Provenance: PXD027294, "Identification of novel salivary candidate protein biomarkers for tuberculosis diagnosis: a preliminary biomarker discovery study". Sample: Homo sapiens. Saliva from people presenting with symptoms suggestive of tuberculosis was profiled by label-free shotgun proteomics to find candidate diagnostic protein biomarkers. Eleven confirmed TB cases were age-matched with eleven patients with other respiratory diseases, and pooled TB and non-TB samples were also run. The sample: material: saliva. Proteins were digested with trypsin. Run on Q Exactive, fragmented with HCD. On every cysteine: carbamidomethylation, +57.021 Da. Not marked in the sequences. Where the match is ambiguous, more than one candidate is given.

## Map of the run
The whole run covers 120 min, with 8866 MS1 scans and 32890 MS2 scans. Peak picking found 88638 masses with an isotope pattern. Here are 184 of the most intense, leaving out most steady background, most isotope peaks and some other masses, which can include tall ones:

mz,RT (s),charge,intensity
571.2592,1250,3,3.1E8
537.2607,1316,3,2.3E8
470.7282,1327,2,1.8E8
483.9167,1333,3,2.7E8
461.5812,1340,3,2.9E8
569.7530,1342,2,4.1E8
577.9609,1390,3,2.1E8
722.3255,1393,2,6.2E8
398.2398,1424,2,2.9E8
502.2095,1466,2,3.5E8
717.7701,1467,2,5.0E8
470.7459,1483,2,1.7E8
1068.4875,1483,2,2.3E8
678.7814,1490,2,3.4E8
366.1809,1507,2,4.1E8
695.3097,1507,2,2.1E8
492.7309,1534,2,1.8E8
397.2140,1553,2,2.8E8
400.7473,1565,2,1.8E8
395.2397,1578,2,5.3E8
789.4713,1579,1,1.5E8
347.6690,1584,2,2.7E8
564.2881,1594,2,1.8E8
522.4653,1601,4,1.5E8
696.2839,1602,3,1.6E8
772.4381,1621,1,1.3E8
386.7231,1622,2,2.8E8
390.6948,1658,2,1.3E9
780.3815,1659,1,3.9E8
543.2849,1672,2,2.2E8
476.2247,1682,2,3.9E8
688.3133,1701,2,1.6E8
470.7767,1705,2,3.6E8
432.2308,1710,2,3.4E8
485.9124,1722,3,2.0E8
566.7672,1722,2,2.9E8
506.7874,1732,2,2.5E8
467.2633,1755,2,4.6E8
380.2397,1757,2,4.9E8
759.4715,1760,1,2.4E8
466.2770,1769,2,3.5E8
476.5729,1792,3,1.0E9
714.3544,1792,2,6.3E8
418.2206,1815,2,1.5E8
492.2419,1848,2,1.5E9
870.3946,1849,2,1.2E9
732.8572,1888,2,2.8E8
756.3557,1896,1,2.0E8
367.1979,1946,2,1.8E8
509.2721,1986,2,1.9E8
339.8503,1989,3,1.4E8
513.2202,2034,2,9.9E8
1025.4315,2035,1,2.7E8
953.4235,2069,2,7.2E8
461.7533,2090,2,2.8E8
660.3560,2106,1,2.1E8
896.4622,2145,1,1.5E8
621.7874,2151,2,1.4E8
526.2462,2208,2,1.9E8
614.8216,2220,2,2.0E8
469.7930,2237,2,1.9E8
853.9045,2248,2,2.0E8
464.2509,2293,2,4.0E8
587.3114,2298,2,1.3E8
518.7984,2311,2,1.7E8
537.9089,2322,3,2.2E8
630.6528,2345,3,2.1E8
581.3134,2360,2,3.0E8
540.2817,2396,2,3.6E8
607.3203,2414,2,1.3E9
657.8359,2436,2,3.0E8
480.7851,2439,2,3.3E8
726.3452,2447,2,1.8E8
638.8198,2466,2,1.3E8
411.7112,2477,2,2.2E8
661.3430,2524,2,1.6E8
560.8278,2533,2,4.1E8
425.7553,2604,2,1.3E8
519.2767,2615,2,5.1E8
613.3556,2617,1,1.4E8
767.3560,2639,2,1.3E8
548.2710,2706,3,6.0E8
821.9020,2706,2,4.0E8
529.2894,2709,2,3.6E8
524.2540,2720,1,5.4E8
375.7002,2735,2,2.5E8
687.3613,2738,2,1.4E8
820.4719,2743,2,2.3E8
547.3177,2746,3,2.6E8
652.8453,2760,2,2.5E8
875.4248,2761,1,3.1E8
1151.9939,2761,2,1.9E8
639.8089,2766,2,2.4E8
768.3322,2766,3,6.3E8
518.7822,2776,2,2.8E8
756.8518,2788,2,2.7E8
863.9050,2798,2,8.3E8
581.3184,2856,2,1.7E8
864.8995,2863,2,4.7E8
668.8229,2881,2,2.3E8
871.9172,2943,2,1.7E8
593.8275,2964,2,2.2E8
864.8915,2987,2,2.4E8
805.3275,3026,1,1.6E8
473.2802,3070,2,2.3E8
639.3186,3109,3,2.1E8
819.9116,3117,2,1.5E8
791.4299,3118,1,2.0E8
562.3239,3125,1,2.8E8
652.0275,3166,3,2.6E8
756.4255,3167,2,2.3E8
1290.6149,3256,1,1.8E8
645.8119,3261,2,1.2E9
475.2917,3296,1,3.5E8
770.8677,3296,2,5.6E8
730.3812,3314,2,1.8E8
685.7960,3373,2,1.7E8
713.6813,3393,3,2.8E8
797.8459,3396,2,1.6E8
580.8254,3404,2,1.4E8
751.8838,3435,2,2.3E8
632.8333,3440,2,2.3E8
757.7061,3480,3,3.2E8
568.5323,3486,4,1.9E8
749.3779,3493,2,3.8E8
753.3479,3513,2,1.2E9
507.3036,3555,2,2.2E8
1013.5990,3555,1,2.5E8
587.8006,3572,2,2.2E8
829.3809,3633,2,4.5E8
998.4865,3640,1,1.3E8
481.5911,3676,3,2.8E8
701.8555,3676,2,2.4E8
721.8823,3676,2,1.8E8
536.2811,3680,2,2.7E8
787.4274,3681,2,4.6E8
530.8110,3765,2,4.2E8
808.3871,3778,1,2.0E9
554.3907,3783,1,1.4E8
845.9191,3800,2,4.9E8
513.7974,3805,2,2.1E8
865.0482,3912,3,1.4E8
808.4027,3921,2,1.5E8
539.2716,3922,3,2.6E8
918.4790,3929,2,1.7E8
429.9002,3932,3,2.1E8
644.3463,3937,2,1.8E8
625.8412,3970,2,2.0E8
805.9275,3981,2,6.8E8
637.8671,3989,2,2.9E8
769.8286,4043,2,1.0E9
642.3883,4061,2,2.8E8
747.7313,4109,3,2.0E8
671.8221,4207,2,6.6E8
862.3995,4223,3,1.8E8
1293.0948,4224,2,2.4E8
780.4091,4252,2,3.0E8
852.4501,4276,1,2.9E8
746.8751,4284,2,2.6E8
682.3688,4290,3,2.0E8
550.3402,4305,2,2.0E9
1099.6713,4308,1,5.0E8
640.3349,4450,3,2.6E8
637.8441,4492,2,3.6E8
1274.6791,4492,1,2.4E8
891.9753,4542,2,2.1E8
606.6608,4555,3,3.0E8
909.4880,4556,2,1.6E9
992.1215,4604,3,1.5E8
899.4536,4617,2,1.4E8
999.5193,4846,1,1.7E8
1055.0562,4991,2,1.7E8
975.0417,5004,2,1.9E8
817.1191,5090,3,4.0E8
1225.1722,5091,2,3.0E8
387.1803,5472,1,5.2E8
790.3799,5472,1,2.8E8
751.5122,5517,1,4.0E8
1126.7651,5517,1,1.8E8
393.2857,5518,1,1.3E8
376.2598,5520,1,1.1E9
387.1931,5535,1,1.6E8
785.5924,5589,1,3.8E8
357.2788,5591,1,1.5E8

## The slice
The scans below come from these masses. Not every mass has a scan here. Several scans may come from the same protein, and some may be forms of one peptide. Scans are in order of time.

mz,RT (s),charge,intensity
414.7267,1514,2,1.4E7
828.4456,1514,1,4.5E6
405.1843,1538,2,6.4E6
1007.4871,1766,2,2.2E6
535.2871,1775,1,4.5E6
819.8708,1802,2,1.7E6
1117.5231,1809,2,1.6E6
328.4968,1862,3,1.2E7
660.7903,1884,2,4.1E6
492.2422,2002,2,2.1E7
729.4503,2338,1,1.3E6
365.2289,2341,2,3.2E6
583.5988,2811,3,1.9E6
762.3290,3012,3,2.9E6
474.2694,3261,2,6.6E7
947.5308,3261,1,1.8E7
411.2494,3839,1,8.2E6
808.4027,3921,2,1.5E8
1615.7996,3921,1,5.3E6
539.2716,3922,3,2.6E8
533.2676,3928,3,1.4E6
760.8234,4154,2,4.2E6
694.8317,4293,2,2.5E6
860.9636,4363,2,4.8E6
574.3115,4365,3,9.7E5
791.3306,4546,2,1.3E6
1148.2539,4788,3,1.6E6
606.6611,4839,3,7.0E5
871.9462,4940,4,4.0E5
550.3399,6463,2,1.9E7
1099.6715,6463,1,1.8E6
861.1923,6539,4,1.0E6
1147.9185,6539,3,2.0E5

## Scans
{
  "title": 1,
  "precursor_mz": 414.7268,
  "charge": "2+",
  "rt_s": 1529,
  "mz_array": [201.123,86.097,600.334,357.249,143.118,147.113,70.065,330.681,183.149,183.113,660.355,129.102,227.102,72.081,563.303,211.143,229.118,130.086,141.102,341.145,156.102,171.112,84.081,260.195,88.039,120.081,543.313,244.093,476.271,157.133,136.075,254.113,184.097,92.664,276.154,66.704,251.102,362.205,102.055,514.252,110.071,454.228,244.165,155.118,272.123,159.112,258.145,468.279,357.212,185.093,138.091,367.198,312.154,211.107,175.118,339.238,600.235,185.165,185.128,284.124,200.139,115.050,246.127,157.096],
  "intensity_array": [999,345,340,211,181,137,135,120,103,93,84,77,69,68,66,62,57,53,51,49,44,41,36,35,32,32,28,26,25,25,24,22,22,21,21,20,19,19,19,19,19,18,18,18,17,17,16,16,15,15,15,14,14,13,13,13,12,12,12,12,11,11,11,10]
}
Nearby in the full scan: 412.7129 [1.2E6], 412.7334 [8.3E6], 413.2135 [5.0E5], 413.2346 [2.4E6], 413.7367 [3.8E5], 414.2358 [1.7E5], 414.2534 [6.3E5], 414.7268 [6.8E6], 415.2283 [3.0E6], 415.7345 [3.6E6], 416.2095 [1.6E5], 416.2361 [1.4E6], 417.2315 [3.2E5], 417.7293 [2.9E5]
Assigned peaks: 70.07: imm(P) | 84.08: imm(K-NH3) | 86.10: imm(L/I) | 88.04: a1 | 102.06: imm(E) | 115.05: internal GG | 129.10: y1-H2O | 130.09: y1-NH3 | 143.12: internal LG-CO | 147.11: y1 | 171.11: internal LG | 183.15: internal PI-CO | 201.12: a2 | 211.11: b2-H2O | 211.14: internal PI | 227.10: internal EP | 229.12: b2 | 244.09: internal GGE | 258.15: a3 | 260.20: y2 | 284.12: internal GEP | 339.24: y3-H2O | 341.15: internal GGEP | 357.21: y7++ | 357.25: y3 | 468.28: y4-H2O | 543.31: y5 | 600.33: y6
First choice: DLGGEPIK
Conf.: 99%
Source protein: Alpha-amylase 1A (AMY1A, P0DUB6) (or a close relative)

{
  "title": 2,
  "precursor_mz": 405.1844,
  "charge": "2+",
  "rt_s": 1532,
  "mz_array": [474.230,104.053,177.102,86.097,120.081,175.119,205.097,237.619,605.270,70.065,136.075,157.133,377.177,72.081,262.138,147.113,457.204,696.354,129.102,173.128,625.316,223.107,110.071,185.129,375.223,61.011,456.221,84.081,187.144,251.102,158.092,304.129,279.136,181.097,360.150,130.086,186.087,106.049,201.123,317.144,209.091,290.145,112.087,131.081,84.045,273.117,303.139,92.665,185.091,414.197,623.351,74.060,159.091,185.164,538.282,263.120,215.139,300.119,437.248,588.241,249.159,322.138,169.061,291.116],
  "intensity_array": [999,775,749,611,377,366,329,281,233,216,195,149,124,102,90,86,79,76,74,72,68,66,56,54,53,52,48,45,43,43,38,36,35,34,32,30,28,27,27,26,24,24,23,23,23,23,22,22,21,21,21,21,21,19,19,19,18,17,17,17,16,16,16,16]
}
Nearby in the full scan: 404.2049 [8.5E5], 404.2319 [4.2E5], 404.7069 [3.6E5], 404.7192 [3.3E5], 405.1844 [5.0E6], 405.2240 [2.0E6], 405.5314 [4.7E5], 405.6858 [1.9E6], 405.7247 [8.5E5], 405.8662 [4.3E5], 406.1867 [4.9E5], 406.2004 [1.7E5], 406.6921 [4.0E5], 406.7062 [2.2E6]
Assigned peaks: 70.07: imm(P) | 104.05: imm(M) | 112.09: imm(R-NH3) | 120.08: imm(F) | 158.09: y1-NH3 | 175.12: y1 | 177.10: a2 | 185.09: internal PS | 205.10: b2 | 237.62: y4++ | 273.12: y2-NH3 | 290.15: y2 | 300.12: internal PSD | 303.14: y5++ | 360.15: y3-NH3 | 377.18: y3 | 456.22: y4-H2O | 457.20: y4-NH3 | 474.23: y4 | 588.24: y5-NH3 | 605.27: y5
First choice: GFMPSDR
Conf.: 99%
Source protein: Alpha-amylase 1A (AMY1A, P0DUB6) (or a close relative)

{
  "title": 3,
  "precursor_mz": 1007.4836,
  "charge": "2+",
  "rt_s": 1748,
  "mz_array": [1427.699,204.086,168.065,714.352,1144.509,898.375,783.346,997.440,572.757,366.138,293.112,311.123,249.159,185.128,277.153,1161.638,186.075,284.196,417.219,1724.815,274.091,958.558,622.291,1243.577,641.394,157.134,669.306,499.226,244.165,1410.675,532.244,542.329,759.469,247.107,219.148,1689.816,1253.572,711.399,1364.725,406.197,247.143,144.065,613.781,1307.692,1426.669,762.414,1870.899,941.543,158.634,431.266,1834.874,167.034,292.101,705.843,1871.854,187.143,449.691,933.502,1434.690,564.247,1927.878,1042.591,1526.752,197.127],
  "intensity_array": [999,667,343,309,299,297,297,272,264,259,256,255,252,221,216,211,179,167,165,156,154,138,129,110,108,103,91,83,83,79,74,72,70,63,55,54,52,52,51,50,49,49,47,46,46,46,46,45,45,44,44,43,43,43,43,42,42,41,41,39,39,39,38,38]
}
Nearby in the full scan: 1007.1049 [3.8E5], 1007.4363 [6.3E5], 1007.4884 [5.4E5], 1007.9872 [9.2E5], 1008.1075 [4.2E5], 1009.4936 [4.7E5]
Assigned peaks: 157.13: internal AL-CO | 185.13: internal AL | 219.15: internal VF-CO | 247.14: internal VF | 284.20: internal ALV | 417.22: y3 | 431.27: internal ALVF | 499.23: y8++ | 532.24: y4 | 564.25: y9-NH3++ | 572.76: y9++ | 613.78: y10-NH3++ | 622.29: y10++ | 669.31: y5 | 705.84: y12-NH3++ | 714.35: y12++ | 783.35: y6 | 898.38: y7 | 997.44: y8 | 1144.51: y9 | 1243.58: y10 | 1410.68: y12-NH3 | 1427.70: y12
First choice: MPSDRALVFVDNHDNQR
Conf.: 99%
Source protein: Alpha-amylase 1A (AMY1A, P0DUB6) (or a close relative)

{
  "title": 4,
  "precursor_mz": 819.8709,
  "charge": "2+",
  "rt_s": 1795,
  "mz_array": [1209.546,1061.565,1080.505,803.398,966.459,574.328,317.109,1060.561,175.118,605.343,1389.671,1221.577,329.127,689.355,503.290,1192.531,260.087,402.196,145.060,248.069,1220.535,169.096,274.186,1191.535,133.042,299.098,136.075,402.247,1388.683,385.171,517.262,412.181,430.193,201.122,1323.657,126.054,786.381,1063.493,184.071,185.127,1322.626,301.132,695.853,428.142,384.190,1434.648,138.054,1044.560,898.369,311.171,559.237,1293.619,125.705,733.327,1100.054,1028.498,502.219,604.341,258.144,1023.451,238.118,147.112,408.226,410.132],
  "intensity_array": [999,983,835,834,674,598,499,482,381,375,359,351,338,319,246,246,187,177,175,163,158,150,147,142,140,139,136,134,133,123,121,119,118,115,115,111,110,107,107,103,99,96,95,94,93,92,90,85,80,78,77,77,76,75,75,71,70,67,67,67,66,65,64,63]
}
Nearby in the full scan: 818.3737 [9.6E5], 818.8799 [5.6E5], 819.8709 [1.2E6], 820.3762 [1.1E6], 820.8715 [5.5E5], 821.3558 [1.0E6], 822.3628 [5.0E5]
Assigned peaks: 136.08: imm(Y) | 145.06: b2 | 175.12: y1 | 184.07: b3-H2O | 260.09: internal SGD | 274.19: y2 | 299.10: b4-H2O | 317.11: b4 | 402.20: a5 | 402.25: y3 | 412.18: b5-H2O | 430.19: b5 | 503.29: y4 | 559.24: b6 | 574.33: y5 | 689.36: y6 | 803.40: y7 | 966.46: y8 | 1080.51: y9 | 1191.54: y10-H2O | 1192.53: y10-NH3 | 1209.55: y10 | 1322.63: y11
First choice: GSGDIENYNDATQVR
Conf.: 99%
Source protein: Alpha-amylase 1A (AMY1A, P0DUB6) (or a close relative)

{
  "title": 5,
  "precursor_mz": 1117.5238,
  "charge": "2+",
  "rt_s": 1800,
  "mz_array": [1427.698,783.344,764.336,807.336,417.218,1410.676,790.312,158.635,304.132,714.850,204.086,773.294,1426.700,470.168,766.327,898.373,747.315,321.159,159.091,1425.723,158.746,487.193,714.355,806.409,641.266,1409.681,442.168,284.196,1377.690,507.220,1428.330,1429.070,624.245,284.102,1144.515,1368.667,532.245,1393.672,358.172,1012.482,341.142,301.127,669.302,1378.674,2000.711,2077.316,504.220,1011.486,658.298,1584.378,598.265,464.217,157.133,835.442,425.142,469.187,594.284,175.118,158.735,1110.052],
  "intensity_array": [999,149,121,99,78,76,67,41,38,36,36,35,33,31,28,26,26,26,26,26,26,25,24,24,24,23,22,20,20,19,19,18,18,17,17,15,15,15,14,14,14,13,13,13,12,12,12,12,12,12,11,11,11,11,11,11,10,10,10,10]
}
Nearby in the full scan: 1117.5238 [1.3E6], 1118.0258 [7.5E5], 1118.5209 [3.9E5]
Relative to scan 3, the neutral mass is about 220.08 Da heavier. The peaks in common include scan 3's y3, y4, y5, y6, y7, y9, y12 and y12++.
Assigned peaks: 175.12: y1 | 284.20: internal ALV | 417.22: y3 | 532.25: y4 | 669.30: y5 | 714.36: y12++ | 766.33: y6-NH3 | 783.34: y6 | 790.31: b7-NH3 | 807.34: b7 | 898.37: y7 | 1144.52: y9 | 1409.68: y12-H2O | 1410.68: y12-NH3 | 1427.70: y12
First choice: GFM(ox)PSDRALVFVDNHDNQR
Conf.: 90%
Source protein: Alpha-amylase 1A (AMY1A, P0DUB6) (or a close relative)

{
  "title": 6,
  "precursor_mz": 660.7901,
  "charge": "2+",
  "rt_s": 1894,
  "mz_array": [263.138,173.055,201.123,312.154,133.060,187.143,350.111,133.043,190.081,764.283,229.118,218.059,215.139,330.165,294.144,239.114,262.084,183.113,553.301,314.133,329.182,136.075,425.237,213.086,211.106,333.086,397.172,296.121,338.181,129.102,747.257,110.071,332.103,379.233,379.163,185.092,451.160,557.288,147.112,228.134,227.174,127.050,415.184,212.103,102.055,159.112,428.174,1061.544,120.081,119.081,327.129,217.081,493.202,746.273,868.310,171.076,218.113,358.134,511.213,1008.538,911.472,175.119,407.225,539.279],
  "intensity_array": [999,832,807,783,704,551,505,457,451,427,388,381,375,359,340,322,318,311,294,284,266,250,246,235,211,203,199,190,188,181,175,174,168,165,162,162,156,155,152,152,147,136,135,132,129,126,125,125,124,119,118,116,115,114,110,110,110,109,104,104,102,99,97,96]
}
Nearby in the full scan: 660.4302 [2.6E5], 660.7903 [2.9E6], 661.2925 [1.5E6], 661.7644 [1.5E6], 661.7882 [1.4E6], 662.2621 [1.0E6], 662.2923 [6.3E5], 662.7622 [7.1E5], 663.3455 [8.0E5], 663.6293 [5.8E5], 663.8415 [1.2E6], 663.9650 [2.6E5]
Assigned peaks: 102.06: a1 | 133.04: imm(C(cam)) | 133.06: y1 | 173.06: y2-NH3 | 185.09: internal PD-CO | 187.14: internal TI-CO | 190.08: y2 | 201.12: a2 | 211.11: b2-H2O | 212.10: internal NP | 213.09: internal PD | 215.14: internal TI | 217.08: internal DT | 218.06: internal CG | 228.13: internal IN | 229.12: b2 | 262.08: internal TC | 296.12: internal PDT-H2O | 312.15: b3-H2O | 314.13: internal PDT | 327.13: internal NPD | 329.18: internal TIN | 330.17: b3 | 332.10: y3-H2O | 333.09: y3-NH3 | 350.11: y3 | 425.24: b4-H2O | 428.17: internal NPDT | 451.16: y4 | 539.28: b5-H2O | 557.29: b5 | 746.27: y7-H2O | 747.26: y7-NH3 | 764.28: y7
First choice: EVTINPDTTCGN
Conf.: 99%
Source protein: Alpha-amylase 1A (AMY1A, P0DUB6) (or a close relative)

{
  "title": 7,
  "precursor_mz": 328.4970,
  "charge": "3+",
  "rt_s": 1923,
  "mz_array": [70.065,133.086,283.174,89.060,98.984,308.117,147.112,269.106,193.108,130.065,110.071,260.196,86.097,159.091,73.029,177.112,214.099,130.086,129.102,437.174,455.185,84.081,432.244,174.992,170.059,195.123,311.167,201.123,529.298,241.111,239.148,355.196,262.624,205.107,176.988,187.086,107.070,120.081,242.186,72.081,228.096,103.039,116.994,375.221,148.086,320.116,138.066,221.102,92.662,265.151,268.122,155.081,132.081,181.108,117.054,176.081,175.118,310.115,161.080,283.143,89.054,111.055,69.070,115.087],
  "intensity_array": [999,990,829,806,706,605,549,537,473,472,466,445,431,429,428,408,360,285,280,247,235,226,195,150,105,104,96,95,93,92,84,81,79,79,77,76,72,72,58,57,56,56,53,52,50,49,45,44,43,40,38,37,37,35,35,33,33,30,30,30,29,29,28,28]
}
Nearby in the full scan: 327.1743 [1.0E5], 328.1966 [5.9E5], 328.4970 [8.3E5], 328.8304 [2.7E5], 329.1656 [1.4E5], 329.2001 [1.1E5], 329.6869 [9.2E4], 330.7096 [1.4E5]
Assigned peaks: 70.07: imm(P) | 84.08: imm(K-NH3) | 86.10: imm(L/I) | 110.07: imm(H) | 129.10: y1-H2O | 130.09: y1-NH3 | 147.11: y1 | 159.09: imm(W) | 228.10: b3++ | 241.11: a2 | 242.19: y2-H2O | 260.20: y2 | 265.15: y5++ | 269.11: b2 | 375.22: y3 | 432.24: y4 | 437.17: b3-H2O | 455.19: b3 | 529.30: y5
First choice: HMWPGDIK
Conf.: 99%
Source protein: Alpha-amylase 1A (AMY1A, P0DUB6) (or a close relative)

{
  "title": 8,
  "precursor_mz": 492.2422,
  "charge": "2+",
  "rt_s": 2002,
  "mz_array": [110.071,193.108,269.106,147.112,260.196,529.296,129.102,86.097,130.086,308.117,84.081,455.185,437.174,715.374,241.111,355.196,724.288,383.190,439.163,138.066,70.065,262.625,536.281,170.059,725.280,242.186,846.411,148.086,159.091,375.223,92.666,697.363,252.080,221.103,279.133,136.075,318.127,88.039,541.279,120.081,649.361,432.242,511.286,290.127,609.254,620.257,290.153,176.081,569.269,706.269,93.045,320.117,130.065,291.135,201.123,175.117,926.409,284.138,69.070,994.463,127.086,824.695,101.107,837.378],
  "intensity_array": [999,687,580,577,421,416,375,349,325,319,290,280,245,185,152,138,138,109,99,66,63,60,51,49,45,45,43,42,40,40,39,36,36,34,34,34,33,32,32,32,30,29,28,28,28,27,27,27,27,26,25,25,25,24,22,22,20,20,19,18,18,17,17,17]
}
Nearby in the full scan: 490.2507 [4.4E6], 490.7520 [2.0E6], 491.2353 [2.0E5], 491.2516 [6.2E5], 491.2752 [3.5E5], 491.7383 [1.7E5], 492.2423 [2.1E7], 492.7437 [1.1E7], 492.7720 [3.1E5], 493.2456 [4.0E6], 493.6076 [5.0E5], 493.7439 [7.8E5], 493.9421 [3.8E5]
The same neutral mass as scan 7, in a different charge state. Recurring here: scan 7's b2, b3, y1, y2, y3, y4 and y5.
Assigned peaks: 70.07: imm(P) | 84.08: imm(K-NH3) | 86.10: imm(L/I) | 88.04: imm(D) | 101.11: imm(K) | 110.07: imm(H) | 129.10: y1-H2O | 130.09: y1-NH3 | 147.11: y1 | 159.09: imm(W) | 241.11: a2 | 242.19: y2-H2O | 260.20: y2 | 269.11: b2 | 284.14: internal WP | 318.13: internal MW | 375.22: y3 | 383.19: internal PGDI | 432.24: y4 | 437.17: b3-H2O | 455.19: b3 | 511.29: y5-H2O | 529.30: y5 | 609.25: b5 | 697.36: y6-H2O | 706.27: b6-H2O | 715.37: y6 | 724.29: b6 | 846.41: y7
First choice: HMWPGDIK
Conf.: 99%
Source protein: Alpha-amylase 1A (AMY1A, P0DUB6) (or a close relative)

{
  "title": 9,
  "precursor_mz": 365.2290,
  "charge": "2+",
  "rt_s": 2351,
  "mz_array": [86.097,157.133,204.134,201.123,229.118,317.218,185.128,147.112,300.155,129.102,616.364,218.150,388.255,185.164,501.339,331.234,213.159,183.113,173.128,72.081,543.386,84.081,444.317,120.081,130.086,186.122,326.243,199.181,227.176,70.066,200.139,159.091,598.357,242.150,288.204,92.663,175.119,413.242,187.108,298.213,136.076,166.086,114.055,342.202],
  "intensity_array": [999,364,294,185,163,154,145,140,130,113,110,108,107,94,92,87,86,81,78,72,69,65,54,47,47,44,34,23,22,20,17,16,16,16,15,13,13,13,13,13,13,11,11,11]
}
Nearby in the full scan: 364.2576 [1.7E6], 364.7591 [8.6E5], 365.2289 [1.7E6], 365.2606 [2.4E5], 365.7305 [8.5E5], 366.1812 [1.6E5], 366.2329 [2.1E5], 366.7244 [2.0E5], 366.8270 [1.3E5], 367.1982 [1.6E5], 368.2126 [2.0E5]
Assigned peaks: 84.08: imm(K-NH3) | 86.10: imm(L/I) | 129.10: y1-H2O | 130.09: y1-NH3 | 147.11: y1 | 157.13: internal LA-CO | 185.13: internal LA | 186.12: y2-H2O | 187.11: y2-NH3 | 201.12: a2 | 204.13: y2 | 229.12: b2 | 242.15: internal ALG | 298.21: internal LAL | 300.16: internal DLA | 317.22: y3 | 342.20: b3 | 388.26: y4 | 413.24: b4 | 501.34: y5 | 598.36: y6-H2O | 616.36: y6
First choice: LDLALGK
Conf.: 99%
Source protein: Alpha-amylase 1A (AMY1A, P0DUB6)

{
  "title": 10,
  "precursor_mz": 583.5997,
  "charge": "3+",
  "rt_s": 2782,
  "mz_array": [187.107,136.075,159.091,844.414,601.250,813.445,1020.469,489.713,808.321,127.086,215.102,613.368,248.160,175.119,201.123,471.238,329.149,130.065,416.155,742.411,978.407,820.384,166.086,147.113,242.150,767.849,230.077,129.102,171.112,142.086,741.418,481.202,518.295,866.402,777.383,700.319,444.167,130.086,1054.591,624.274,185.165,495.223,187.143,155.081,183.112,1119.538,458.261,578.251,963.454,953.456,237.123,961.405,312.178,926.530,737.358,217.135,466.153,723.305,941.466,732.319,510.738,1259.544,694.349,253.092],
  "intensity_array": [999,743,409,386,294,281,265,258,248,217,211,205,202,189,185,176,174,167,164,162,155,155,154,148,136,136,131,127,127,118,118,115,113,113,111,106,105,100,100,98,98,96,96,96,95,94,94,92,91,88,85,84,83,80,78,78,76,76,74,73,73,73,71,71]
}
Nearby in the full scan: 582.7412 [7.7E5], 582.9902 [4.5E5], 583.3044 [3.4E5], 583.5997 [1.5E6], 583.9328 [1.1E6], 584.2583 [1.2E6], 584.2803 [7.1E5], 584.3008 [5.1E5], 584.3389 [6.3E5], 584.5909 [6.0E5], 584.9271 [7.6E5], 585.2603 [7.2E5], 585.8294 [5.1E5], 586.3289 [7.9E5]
Assigned peaks: no assignments
First choice: no confident match

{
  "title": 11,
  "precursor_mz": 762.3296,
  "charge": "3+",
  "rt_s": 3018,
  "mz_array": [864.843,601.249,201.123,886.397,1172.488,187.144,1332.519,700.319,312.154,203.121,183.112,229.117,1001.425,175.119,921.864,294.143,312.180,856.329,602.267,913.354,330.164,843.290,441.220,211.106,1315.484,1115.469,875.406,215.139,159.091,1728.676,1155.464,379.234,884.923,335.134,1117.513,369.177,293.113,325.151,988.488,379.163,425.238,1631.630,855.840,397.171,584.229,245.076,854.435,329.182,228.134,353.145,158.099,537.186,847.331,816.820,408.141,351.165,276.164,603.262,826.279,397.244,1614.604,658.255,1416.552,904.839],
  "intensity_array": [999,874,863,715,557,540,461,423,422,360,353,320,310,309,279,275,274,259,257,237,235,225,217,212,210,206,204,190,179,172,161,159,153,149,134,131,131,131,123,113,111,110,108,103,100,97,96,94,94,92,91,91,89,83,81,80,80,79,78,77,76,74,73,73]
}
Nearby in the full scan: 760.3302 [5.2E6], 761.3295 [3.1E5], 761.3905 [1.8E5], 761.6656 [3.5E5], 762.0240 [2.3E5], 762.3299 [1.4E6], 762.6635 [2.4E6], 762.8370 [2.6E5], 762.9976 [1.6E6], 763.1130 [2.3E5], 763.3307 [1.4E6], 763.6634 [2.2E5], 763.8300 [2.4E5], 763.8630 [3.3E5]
Against scan 6, the neutral mass is about 964.40 Da heavier. Shared peaks include that scan's b2 and b3. Shifted by that mass: scan 6's y7 to 1728.68 (y14 here).
Assigned peaks: 159.09: imm(W) | 175.12: y1 | 187.14: internal TI-CO | 201.12: a2 | 211.11: b2-H2O | 215.14: internal TI | 228.13: internal IN | 229.12: b2 | 312.15: b3-H2O | 312.18: y2 | 329.18: internal TIN | 330.16: b3 | 397.17: internal PD(-h2o)TT | 425.24: b4-H2O | 441.22: y3 | 584.23: y4-NH3 | 601.25: y4 | 658.26: y10-NH3++ | 700.32: y5 | 855.84: y14-H2O++ | 856.33: y14-NH3++ | 864.84: y14++ | 886.40: y6 | 913.35: y15-NH3++ | 921.86: y15++ | 1001.43: y7 | 1115.47: y8 | 1155.46: y9-NH3 | 1172.49: y9 | 1315.48: y10-NH3 | 1332.52: y10 | 1416.55: y11-NH3 | 1614.60: y13-NH3 | 1631.63: y13 | 1728.68: y14
First choice: EVTINPD(-h2o)TTCGNDWVCEHR
Conf.: 65%
Other contenders: EVTINPDT(-h2o)TCGNDWVCEHR, 15%; EVTINPDTT(-h2o)CGNDWVCEHR, 10%
The doubt is over which residue is modified.
Source protein: Alpha-amylase 1A (AMY1A, P0DUB6) (or a close relative)

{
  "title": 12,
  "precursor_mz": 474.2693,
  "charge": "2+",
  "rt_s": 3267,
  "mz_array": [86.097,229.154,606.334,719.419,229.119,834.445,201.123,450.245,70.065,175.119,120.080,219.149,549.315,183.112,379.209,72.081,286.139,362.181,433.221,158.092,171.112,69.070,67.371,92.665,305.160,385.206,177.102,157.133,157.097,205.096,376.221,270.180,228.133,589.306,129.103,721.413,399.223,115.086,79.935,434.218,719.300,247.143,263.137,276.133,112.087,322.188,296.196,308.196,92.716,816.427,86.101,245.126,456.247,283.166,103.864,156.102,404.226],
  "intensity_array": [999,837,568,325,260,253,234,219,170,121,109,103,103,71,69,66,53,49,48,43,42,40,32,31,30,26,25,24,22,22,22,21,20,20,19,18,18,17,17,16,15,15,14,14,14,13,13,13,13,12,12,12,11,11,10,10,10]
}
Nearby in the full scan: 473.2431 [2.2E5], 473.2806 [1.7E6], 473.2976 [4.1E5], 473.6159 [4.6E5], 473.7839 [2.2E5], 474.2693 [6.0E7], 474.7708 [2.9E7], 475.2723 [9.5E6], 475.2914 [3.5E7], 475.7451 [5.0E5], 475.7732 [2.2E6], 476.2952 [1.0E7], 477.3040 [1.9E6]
Assigned peaks: 72.08: imm(V) | 86.10: imm(L/I) | 112.09: imm(R-NH3) | 120.08: imm(F) | 129.10: internal GV-CO | 157.10: internal GV | 158.09: y1-NH3 | 171.11: internal IG | 175.12: y1 | 177.10: internal GF-CO | 201.12: a2 | 205.10: internal GF | 228.13: internal GVA | 229.12: b2 | 270.18: internal IGV | 276.13: internal AGF | 286.14: internal DIG | 305.16: y2-NH3 | 322.19: y2 | 362.18: y3-NH3 | 379.21: y3 | 385.21: internal DIGV | 399.22: b4 | 433.22: y4-NH3 | 450.25: y4 | 549.32: y5 | 589.31: y6-NH3 | 606.33: y6 | 719.42: y7 | 816.43: y8-H2O | 834.45: y8
First choice: IDIGVAGFR
Conf.: 99%
Source protein: Alpha-amylase 1A (AMY1A, P0DUB6) (or a close relative)

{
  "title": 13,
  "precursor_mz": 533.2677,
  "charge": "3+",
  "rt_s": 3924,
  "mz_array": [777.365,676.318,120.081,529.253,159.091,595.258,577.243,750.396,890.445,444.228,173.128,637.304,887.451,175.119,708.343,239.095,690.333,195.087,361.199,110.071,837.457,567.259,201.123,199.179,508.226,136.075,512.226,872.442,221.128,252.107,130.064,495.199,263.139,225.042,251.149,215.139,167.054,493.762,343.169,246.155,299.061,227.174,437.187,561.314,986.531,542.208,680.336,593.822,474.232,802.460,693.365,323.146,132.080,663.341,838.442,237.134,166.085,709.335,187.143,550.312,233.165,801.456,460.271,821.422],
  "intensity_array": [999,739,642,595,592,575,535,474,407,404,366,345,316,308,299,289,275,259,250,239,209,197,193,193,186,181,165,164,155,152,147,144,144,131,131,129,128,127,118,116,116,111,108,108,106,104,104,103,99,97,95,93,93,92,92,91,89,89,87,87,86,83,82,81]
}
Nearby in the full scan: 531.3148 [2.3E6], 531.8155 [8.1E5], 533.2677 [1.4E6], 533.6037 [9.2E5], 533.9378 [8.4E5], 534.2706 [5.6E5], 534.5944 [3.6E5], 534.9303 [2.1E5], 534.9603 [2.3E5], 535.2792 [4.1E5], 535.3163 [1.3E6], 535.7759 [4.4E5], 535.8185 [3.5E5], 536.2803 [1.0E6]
Assigned peaks: 110.07: imm(H) | 120.08: imm(F) | 159.09: imm(W) | 173.13: internal SI-CO | 175.12: y1 | 187.14: internal LT-CO | 195.09: b2 | 199.18: internal IL-CO | 201.12: internal SI | 215.14: internal LT | 227.17: internal IL | 246.16: y2 | 252.11: b3 | 323.15: b4 | 343.17: y3 | 437.19: b6 | 493.76: y8-NH3++ | 508.23: b7 | 512.23: y4-NH3 | 529.25: y4 | 567.26: a8 | 577.24: b8-H2O | 595.26: b8 | 676.32: y5 | 690.33: b9-H2O | 708.34: b9 | 777.37: y6 | 821.42: b10 | 872.44: y7-H2O | 890.45: y7
First choice: GHGAGGASILTFWD(-h2o)AR
Conf.: 90%
Source protein: Alpha-amylase 1A (AMY1A, P0DUB6) (or a close relative)

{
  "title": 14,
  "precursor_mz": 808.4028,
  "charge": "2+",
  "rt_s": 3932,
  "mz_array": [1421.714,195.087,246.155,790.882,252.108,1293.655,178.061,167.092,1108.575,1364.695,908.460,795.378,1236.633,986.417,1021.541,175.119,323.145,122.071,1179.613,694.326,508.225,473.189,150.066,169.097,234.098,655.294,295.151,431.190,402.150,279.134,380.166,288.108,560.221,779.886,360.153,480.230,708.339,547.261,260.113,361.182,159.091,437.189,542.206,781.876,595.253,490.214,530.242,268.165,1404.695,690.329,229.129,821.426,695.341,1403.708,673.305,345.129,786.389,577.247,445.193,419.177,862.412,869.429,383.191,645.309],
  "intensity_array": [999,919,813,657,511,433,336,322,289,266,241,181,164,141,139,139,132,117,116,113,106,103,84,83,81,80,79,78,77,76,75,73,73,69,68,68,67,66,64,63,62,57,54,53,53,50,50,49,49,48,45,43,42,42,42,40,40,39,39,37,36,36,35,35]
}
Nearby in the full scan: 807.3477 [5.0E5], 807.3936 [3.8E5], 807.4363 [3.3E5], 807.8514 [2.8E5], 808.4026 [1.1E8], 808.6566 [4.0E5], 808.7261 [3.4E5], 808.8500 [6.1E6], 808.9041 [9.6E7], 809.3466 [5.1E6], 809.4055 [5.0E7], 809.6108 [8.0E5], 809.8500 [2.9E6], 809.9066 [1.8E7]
Relative to scan 13, the neutral mass is about 18.01 Da heavier. Recurring here: that scan's b4, b6, b7, b8, b9, b10, y1 and y2. Shifted by that mass: that scan's y3 to 361.18, y4 to 547.26, y5 to 694.33, y6 to 795.38, y7 to 908.46.
Assigned peaks: 159.09: imm(W) | 167.09: a2 | 175.12: y1 | 195.09: b2 | 229.13: y2-NH3 | 234.10: b3-H2O | 246.16: y2 | 252.11: b3 | 295.15: a4 | 323.15: b4 | 361.18: y3 | 380.17: b5 | 419.18: b6-H2O | 437.19: b6 | 480.23: a7 | 490.21: b7-H2O | 508.23: b7 | 547.26: y4 | 577.25: b8-H2O | 595.25: b8 | 690.33: b9-H2O | 694.33: y5 | 708.34: b9 | 779.89: y15++ | 795.38: y6 | 821.43: b10 | 908.46: y7 | 1021.54: y8 | 1108.58: y9 | 1179.61: y10 | 1236.63: y11 | 1293.66: y12 | 1364.70: y13 | 1403.71: y14-H2O | 1404.70: y14-NH3 | 1421.71: y14
First choice: GHGAGGASILTFWDAR
Conf.: 99%
Source protein: Alpha-amylase 1A (AMY1A, P0DUB6) (or a close relative)

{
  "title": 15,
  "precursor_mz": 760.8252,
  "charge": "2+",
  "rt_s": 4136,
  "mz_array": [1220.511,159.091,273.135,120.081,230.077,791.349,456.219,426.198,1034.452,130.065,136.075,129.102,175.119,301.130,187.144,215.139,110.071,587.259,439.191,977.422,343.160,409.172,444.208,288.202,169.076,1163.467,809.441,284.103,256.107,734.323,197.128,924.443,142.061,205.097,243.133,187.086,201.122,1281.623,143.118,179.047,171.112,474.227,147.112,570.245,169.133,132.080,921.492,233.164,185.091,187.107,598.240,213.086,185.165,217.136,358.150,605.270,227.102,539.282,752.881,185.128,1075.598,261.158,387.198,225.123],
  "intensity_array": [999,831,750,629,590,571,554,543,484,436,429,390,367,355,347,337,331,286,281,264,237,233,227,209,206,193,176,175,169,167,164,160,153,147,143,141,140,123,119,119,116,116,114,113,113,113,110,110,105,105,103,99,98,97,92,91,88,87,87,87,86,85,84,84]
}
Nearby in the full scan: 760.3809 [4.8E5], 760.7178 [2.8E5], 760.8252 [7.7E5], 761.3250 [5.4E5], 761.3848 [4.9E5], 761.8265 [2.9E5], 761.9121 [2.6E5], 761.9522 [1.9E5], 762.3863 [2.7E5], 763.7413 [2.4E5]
Assigned peaks: no assignments
First choice: unknown

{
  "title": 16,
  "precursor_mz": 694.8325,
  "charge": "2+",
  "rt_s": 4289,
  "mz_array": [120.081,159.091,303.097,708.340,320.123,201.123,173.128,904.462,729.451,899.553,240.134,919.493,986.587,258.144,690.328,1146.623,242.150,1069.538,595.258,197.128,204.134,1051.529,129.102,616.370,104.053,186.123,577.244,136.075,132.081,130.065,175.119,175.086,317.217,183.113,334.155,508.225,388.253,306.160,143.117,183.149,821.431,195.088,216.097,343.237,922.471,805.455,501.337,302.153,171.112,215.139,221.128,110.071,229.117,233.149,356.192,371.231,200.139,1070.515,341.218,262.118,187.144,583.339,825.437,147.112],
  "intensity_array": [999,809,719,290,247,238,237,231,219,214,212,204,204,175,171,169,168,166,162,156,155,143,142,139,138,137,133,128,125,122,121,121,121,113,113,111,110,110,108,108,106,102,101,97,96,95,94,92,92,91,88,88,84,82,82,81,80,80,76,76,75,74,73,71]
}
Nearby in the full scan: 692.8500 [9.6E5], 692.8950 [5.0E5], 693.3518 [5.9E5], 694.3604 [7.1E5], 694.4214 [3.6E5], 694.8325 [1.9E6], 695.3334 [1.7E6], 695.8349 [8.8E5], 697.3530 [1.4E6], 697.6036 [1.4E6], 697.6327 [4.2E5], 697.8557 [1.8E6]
Relative to scan 14, this peptide measures about 227.14 Da lighter. The peaks in common include scan 14's b2, b7, b8, b9 and b10. Moved by the same mass: scan 14's y4 to 320.12 (y2 here).
Assigned peaks: 110.07: imm(H) | 120.08: imm(F) | 159.09: imm(W) | 195.09: b2 | 216.10: internal GAS | 320.12: y2 | 508.23: b7 | 577.24: b8-H2O | 595.26: b8 | 690.33: b9-H2O | 708.34: b9 | 821.43: b10 | 904.46: b11-H2O | 922.47: b11 | 1051.53: b12-H2O | 1069.54: b12
First choice: GHGAGGASILTFWD
Conf.: 99%
Source protein: Alpha-amylase 1A (AMY1A, P0DUB6) (or a close relative)

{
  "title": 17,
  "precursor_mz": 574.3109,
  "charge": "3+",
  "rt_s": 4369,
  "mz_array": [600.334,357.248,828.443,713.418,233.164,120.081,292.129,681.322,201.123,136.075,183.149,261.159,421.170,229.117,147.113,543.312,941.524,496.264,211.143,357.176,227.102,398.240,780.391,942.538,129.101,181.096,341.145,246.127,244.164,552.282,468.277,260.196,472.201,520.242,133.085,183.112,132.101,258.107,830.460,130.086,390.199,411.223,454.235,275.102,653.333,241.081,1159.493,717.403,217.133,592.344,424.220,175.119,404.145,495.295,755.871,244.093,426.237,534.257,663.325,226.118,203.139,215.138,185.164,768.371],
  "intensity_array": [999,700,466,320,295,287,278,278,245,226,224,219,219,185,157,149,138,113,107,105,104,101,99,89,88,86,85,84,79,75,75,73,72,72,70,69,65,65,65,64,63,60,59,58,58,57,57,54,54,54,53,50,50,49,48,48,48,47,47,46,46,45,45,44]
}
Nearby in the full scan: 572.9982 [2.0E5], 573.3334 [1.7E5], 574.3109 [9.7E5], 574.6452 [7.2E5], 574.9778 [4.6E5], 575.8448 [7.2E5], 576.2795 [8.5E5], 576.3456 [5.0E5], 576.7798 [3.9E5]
Relative to scan 1, this peptide measures about 892.47 Da heavier. The peaks in common include scan 1's y1, y2, y3, y5 and y6.
Assigned peaks: 120.08: imm(F) | 129.10: y1-H2O | 130.09: y1-NH3 | 136.08: imm(Y) | 147.11: y1 | 183.15: internal PI-CO | 201.12: internal EV-CO | 211.14: internal PI | 227.10: internal EP | 229.12: internal EV | 233.16: a2 | 244.09: internal GGE | 258.11: internal QE | 260.20: y2 | 261.16: b2 | 292.13: internal YQ | 341.15: internal GGEP | 357.18: internal QEV | 357.25: y3 | 421.17: internal YQE | 424.22: b3 | 468.28: y4-H2O | 520.24: internal YQEV | 534.26: internal IYQE | 543.31: y5 | 552.28: b4 | 600.33: y6 | 681.32: b5 | 713.42: y7 | 780.39: b6 | 828.44: y8 | 941.52: y9
First choice: FIYQEVIDLGGEPIK
Conf.: 99%
Source protein: Alpha-amylase 1A (AMY1A, P0DUB6) (or a close relative)

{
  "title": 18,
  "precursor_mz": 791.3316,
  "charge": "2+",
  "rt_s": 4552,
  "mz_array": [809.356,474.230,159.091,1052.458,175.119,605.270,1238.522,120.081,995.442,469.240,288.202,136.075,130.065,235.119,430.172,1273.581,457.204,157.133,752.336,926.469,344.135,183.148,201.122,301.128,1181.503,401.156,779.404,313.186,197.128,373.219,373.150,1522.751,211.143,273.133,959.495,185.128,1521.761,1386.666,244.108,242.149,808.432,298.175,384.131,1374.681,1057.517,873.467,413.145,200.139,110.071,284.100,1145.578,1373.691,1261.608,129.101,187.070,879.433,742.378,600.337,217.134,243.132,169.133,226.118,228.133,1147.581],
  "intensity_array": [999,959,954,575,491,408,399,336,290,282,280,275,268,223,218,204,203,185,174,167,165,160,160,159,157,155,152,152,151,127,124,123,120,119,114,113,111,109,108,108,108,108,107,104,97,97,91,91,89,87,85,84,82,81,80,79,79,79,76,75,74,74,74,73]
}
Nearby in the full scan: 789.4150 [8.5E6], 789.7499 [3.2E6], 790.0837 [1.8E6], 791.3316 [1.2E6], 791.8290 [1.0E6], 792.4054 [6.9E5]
Relative to scan 2, the neutral mass is about 772.29 Da heavier. The peaks in common include that scan's y1, y4 and y5.
Assigned peaks: 120.08: imm(F) | 159.09: imm(W) | 175.12: y1 | 187.07: internal GE | 244.11: internal WG | 301.13: internal GWG | 344.14: b2 | 373.15: internal WGE | 384.13: b3-NH3 | 401.16: b3 | 430.17: internal WGEG | 457.20: y4-NH3 | 474.23: y4 | 605.27: y5 | 752.34: y6 | 809.36: y7 | 995.44: y8 | 1052.46: y9 | 1181.50: y10 | 1238.52: y11
First choice: (carb)-NWGEGWGFMPSDR
Conf.: 85%
Source protein: Alpha-amylase 1A (AMY1A, P0DUB6) (or a close relative)

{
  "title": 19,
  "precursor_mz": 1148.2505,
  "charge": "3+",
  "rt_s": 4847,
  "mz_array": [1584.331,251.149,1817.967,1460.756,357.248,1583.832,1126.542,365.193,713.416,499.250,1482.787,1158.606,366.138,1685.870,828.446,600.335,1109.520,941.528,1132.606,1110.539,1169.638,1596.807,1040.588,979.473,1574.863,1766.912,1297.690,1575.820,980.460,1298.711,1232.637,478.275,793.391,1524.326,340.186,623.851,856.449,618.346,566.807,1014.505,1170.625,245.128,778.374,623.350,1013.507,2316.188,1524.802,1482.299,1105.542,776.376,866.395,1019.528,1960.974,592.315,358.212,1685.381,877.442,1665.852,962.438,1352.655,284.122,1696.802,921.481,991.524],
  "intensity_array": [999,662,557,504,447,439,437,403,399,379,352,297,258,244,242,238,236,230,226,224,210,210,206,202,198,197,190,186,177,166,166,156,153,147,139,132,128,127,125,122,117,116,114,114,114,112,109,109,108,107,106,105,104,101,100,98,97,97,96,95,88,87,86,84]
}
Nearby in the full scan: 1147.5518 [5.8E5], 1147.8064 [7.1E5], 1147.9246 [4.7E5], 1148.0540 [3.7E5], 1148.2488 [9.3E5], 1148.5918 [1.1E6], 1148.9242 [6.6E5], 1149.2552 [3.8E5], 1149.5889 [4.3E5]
Assigned peaks: 245.13: internal FP | 251.15: b2 | 284.12: internal PEG | 340.19: internal EPI | 357.25: y3 | 358.21: internal PFI | 365.19: b3 | 478.28: b4 | 499.25: internal PEGSK | 592.32: b5 | 600.34: y6 | 713.42: y7 | 776.38: b7-NH3 | 778.37: internal PFIYQE | 793.39: b7 | 828.45: y8 | 941.53: y9 | 962.44: b8-NH3 | 979.47: b8 | 1040.59: y10 | 1109.52: b9-NH3 | 1126.54: b9 | 1158.61: y21++ | 1169.64: y11 | 1297.69: y12 | 1460.76: y13 | 1817.97: y16 | 2316.19: y21
First choice: LHNLNSNWFPEGSKPFIYQEVIDLGGEPIK picked at isotope +1
Conf.: 85%
Source protein: Alpha-amylase 1A (AMY1A, P0DUB6)

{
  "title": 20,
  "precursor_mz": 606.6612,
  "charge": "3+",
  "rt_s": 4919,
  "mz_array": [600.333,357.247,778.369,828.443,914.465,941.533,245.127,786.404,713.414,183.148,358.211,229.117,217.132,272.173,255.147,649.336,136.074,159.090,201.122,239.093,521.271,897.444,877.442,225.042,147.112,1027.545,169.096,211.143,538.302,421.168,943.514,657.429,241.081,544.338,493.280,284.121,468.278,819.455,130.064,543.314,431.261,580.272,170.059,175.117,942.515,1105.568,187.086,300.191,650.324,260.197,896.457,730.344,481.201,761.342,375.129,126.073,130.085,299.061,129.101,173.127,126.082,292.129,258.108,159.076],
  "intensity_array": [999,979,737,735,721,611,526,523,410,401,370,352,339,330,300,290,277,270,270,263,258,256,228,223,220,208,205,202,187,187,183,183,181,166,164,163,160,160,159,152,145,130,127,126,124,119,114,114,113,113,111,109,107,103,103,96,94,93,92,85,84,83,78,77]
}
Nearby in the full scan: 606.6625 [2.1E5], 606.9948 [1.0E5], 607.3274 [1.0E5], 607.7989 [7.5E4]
Compared with scan 17, the neutral mass is about 97.05 Da heavier. Shared peaks include scan 17's y1, y2, y3, y5, y6, y7, y8 and y9. Moved by the same mass: scan 17's b2 to 358.21 (b3 here), b3 to 521.27 (b4 here), b4 to 649.34 (b5 here), b5 to 778.37 (b6 here), b6 to 877.44 (b7 here).
Assigned peaks: 129.10: y1-H2O | 130.09: y1-NH3 | 136.07: imm(Y) | 147.11: y1 | 183.15: internal PI-CO | 201.12: internal EV-CO | 211.14: internal PI | 217.13: a2 | 229.12: internal EV | 245.13: b2 | 258.11: internal QE | 260.20: y2 | 284.12: internal GEP | 292.13: internal YQ | 357.25: y3 | 358.21: b3 | 421.17: internal YQE | 468.28: y4-H2O | 493.28: a4 | 521.27: b4 | 543.31: y5 | 600.33: y6 | 649.34: b5 | 713.41: y7 | 761.34: b6-NH3 | 778.37: b6 | 828.44: y8 | 877.44: b7 | 941.53: y9 | 1105.57: b9
First choice: PFIYQEVIDLGGEPIK
Conf.: 99%
Source protein: Alpha-amylase 1A (AMY1A, P0DUB6) (or a close relative)

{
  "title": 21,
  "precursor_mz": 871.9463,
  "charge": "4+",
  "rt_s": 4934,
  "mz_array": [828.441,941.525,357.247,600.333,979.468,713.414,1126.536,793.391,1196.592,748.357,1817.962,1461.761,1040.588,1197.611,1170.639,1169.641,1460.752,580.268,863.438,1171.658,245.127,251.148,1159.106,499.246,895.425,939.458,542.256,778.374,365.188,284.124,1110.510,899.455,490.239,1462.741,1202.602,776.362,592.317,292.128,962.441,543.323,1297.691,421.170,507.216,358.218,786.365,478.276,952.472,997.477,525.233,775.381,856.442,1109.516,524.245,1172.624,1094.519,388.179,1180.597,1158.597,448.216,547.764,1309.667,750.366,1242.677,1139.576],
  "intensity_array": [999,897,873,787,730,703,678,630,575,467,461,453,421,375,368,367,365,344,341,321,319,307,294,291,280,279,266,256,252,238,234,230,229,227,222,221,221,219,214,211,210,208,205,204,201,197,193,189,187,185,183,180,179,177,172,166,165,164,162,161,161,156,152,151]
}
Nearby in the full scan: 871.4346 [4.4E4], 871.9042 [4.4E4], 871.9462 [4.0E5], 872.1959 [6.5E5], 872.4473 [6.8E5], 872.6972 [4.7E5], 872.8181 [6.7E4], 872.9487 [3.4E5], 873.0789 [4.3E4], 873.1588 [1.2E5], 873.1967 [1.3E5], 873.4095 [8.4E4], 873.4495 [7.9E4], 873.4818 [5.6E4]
Assigned peaks: no assignments
First choice: unassigned

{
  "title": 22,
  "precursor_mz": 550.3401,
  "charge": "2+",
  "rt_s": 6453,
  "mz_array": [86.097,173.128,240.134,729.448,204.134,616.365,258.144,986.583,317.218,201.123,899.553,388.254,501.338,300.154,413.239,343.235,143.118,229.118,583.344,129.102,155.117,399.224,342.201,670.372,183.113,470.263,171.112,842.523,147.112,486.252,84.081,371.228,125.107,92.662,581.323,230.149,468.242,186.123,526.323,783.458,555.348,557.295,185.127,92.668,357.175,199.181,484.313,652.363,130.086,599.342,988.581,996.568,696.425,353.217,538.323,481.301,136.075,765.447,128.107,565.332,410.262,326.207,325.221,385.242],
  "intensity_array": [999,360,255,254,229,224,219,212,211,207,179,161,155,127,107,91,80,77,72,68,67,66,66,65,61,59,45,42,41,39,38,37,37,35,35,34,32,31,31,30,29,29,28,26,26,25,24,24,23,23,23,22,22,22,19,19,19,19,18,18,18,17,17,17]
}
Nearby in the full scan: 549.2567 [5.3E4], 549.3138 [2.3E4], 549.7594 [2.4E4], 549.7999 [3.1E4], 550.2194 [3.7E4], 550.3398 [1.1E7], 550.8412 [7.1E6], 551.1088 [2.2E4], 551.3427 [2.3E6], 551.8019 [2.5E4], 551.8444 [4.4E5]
Compared with scan 9, this peptide measures about 370.22 Da heavier. Shared peaks include that scan's y1, y2, y3, y4, y5 and y6. Shifted by that mass: that scan's b2 to 599.34 (b6 here), b4 to 783.46 (b8 here).
Assigned peaks: 84.08: imm(K-NH3) | 86.10: imm(L/I) | 129.10: y1-H2O | 130.09: y1-NH3 | 143.12: internal GL-CO | 147.11: y1 | 171.11: internal GL | 173.13: a2 | 183.11: b2-H2O | 185.13: internal LA | 186.12: y2-H2O | 201.12: b2 | 204.13: y2 | 229.12: internal LD | 230.15: a3 | 240.13: b3-H2O | 258.14: b3 | 300.15: internal DLA | 317.22: y3 | 342.20: internal LLD | 343.24: a4 | 353.22: b4-H2O | 371.23: b4 | 388.25: y4 | 399.22: internal GLLD | 413.24: internal LDLA | 484.31: b5 | 501.34: y5 | 581.32: b6-H2O | 599.34: b6 | 616.37: y6 | 729.45: y7 | 765.45: b8-H2O | 783.46: b8 | 899.55: y9 | 986.58: y10
First choice: LSGLLDLALGK
Conf.: 99%
Source protein: Alpha-amylase 1A (AMY1A, P0DUB6)

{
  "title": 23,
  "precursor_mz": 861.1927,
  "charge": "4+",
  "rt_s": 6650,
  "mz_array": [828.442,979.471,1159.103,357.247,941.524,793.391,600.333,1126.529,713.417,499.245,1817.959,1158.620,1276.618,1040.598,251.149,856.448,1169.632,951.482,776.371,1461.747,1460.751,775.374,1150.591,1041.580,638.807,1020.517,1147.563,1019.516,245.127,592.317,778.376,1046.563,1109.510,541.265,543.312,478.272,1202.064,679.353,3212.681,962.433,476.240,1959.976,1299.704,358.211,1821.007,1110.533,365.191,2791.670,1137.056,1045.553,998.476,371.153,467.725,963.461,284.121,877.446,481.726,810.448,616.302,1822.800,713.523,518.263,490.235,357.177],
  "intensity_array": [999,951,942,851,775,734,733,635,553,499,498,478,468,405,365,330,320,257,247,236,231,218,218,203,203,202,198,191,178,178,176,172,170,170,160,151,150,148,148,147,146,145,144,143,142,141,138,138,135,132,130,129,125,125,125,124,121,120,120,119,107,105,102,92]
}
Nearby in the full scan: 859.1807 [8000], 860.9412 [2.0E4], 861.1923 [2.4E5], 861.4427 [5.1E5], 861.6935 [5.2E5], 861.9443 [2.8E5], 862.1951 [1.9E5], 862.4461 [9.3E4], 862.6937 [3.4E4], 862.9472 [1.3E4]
Relative to scan 20, this peptide measures about 1623.78 Da heavier. Recurring here: scan 20's y3, y5, y6, y7, y8 and y9.
Assigned peaks: 245.13: internal FP | 251.15: b2 | 284.12: internal PEG | 357.18: internal QEV | 357.25: y3 | 358.21: internal PFI | 365.19: b3 | 371.15: internal PEGS | 478.27: b4 | 481.73: b8-NH3++ | 490.24: b8++ | 499.25: internal PEGSK | 543.31: y5 | 592.32: b5 | 600.33: y6 | 679.35: b6 | 713.42: y7 | 775.37: b7-H2O | 776.37: b7-NH3 | 778.38: internal PFIYQE | 793.39: b7 | 828.44: y8 | 941.52: y9 | 962.43: b8-NH3 | 979.47: b8 | 1040.60: y10 | 1045.55: y19++ | 1109.51: b9-NH3 | 1126.53: b9 | 1137.06: b19++ | 1169.63: y11 | 1460.75: y13 | 1461.75: y13 isotope | 1817.96: y16
First choice: LHNLNSNWFPEGSKPFIYQEVIDLGGEPIK
Conf.: 99%
Source protein: Alpha-amylase 1A (AMY1A, P0DUB6)

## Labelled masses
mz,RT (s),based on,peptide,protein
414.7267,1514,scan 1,DLGGEPIK,AMY1A (or a close relative)
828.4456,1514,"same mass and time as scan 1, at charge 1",DLGGEPIK,AMY1A (or a close relative)
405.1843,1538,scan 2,GFMPSDR,AMY1A (or a close relative)
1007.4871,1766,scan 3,MPSDRALVFVDNHDNQR,AMY1A (or a close relative)
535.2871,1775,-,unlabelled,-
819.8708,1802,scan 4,GSGDIENYNDATQVR,AMY1A (or a close relative)
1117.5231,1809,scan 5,GFM(ox)PSDRALVFVDNHDNQR,AMY1A (or a close relative)
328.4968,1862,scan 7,HMWPGDIK,AMY1A (or a close relative)
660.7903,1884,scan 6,EVTINPDTTCGN,AMY1A (or a close relative)
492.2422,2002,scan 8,HMWPGDIK,AMY1A (or a close relative)
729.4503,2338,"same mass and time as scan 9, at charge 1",LDLALGK,AMY1A
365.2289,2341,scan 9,LDLALGK,AMY1A
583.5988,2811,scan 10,unlabelled,-
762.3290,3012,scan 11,EVTINPD(-h2o)TTCGNDWVCEHR (site uncertain),AMY1A (or a close relative)
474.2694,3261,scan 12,IDIGVAGFR,AMY1A (or a close relative)
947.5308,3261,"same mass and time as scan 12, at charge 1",IDIGVAGFR,AMY1A (or a close relative)
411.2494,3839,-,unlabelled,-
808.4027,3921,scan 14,GHGAGGASILTFWDAR,AMY1A (or a close relative)
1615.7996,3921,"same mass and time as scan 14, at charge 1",GHGAGGASILTFWDAR,AMY1A (or a close relative)
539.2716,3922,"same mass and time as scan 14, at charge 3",GHGAGGASILTFWDAR,AMY1A (or a close relative)
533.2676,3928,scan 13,GHGAGGASILTFWD(-h2o)AR,AMY1A (or a close relative)
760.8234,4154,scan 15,unlabelled,-
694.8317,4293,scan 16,GHGAGGASILTFWD,AMY1A (or a close relative)
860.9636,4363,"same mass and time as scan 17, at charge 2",FIYQEVIDLGGEPIK,AMY1A (or a close relative)
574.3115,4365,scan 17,FIYQEVIDLGGEPIK,AMY1A (or a close relative)
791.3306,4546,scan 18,(carb)-NWGEGWGFMPSDR,AMY1A (or a close relative)
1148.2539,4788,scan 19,LHNLNSNWFPEGSKPFIYQEVIDLGGEPIK picked at isotope +1,AMY1A
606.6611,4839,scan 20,PFIYQEVIDLGGEPIK,AMY1A (or a close relative)
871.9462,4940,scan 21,unlabelled,-
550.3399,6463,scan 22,LSGLLDLALGK,AMY1A
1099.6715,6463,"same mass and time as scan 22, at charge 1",LSGLLDLALGK,AMY1A
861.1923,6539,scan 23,LHNLNSNWFPEGSKPFIYQEVIDLGGEPIK,AMY1A
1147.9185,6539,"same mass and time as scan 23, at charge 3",LHNLNSNWFPEGSKPFIYQEVIDLGGEPIK,AMY1A

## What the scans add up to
- Scans 1, 2, 3, 4, 5, 6, 7, 8, 9, 11, 12, 13, 14, 16, 17, 18, 19, 20, 22 and 23: 17 peptides of Alpha-amylase 1A (AMY1A, P0DUB6). These scans cover residues 159-173, 177-187, 202-210, 216-223, 229-258, 294-334 and 384-402 of its 511 residues. 14 of the peptides could also come from a close relative.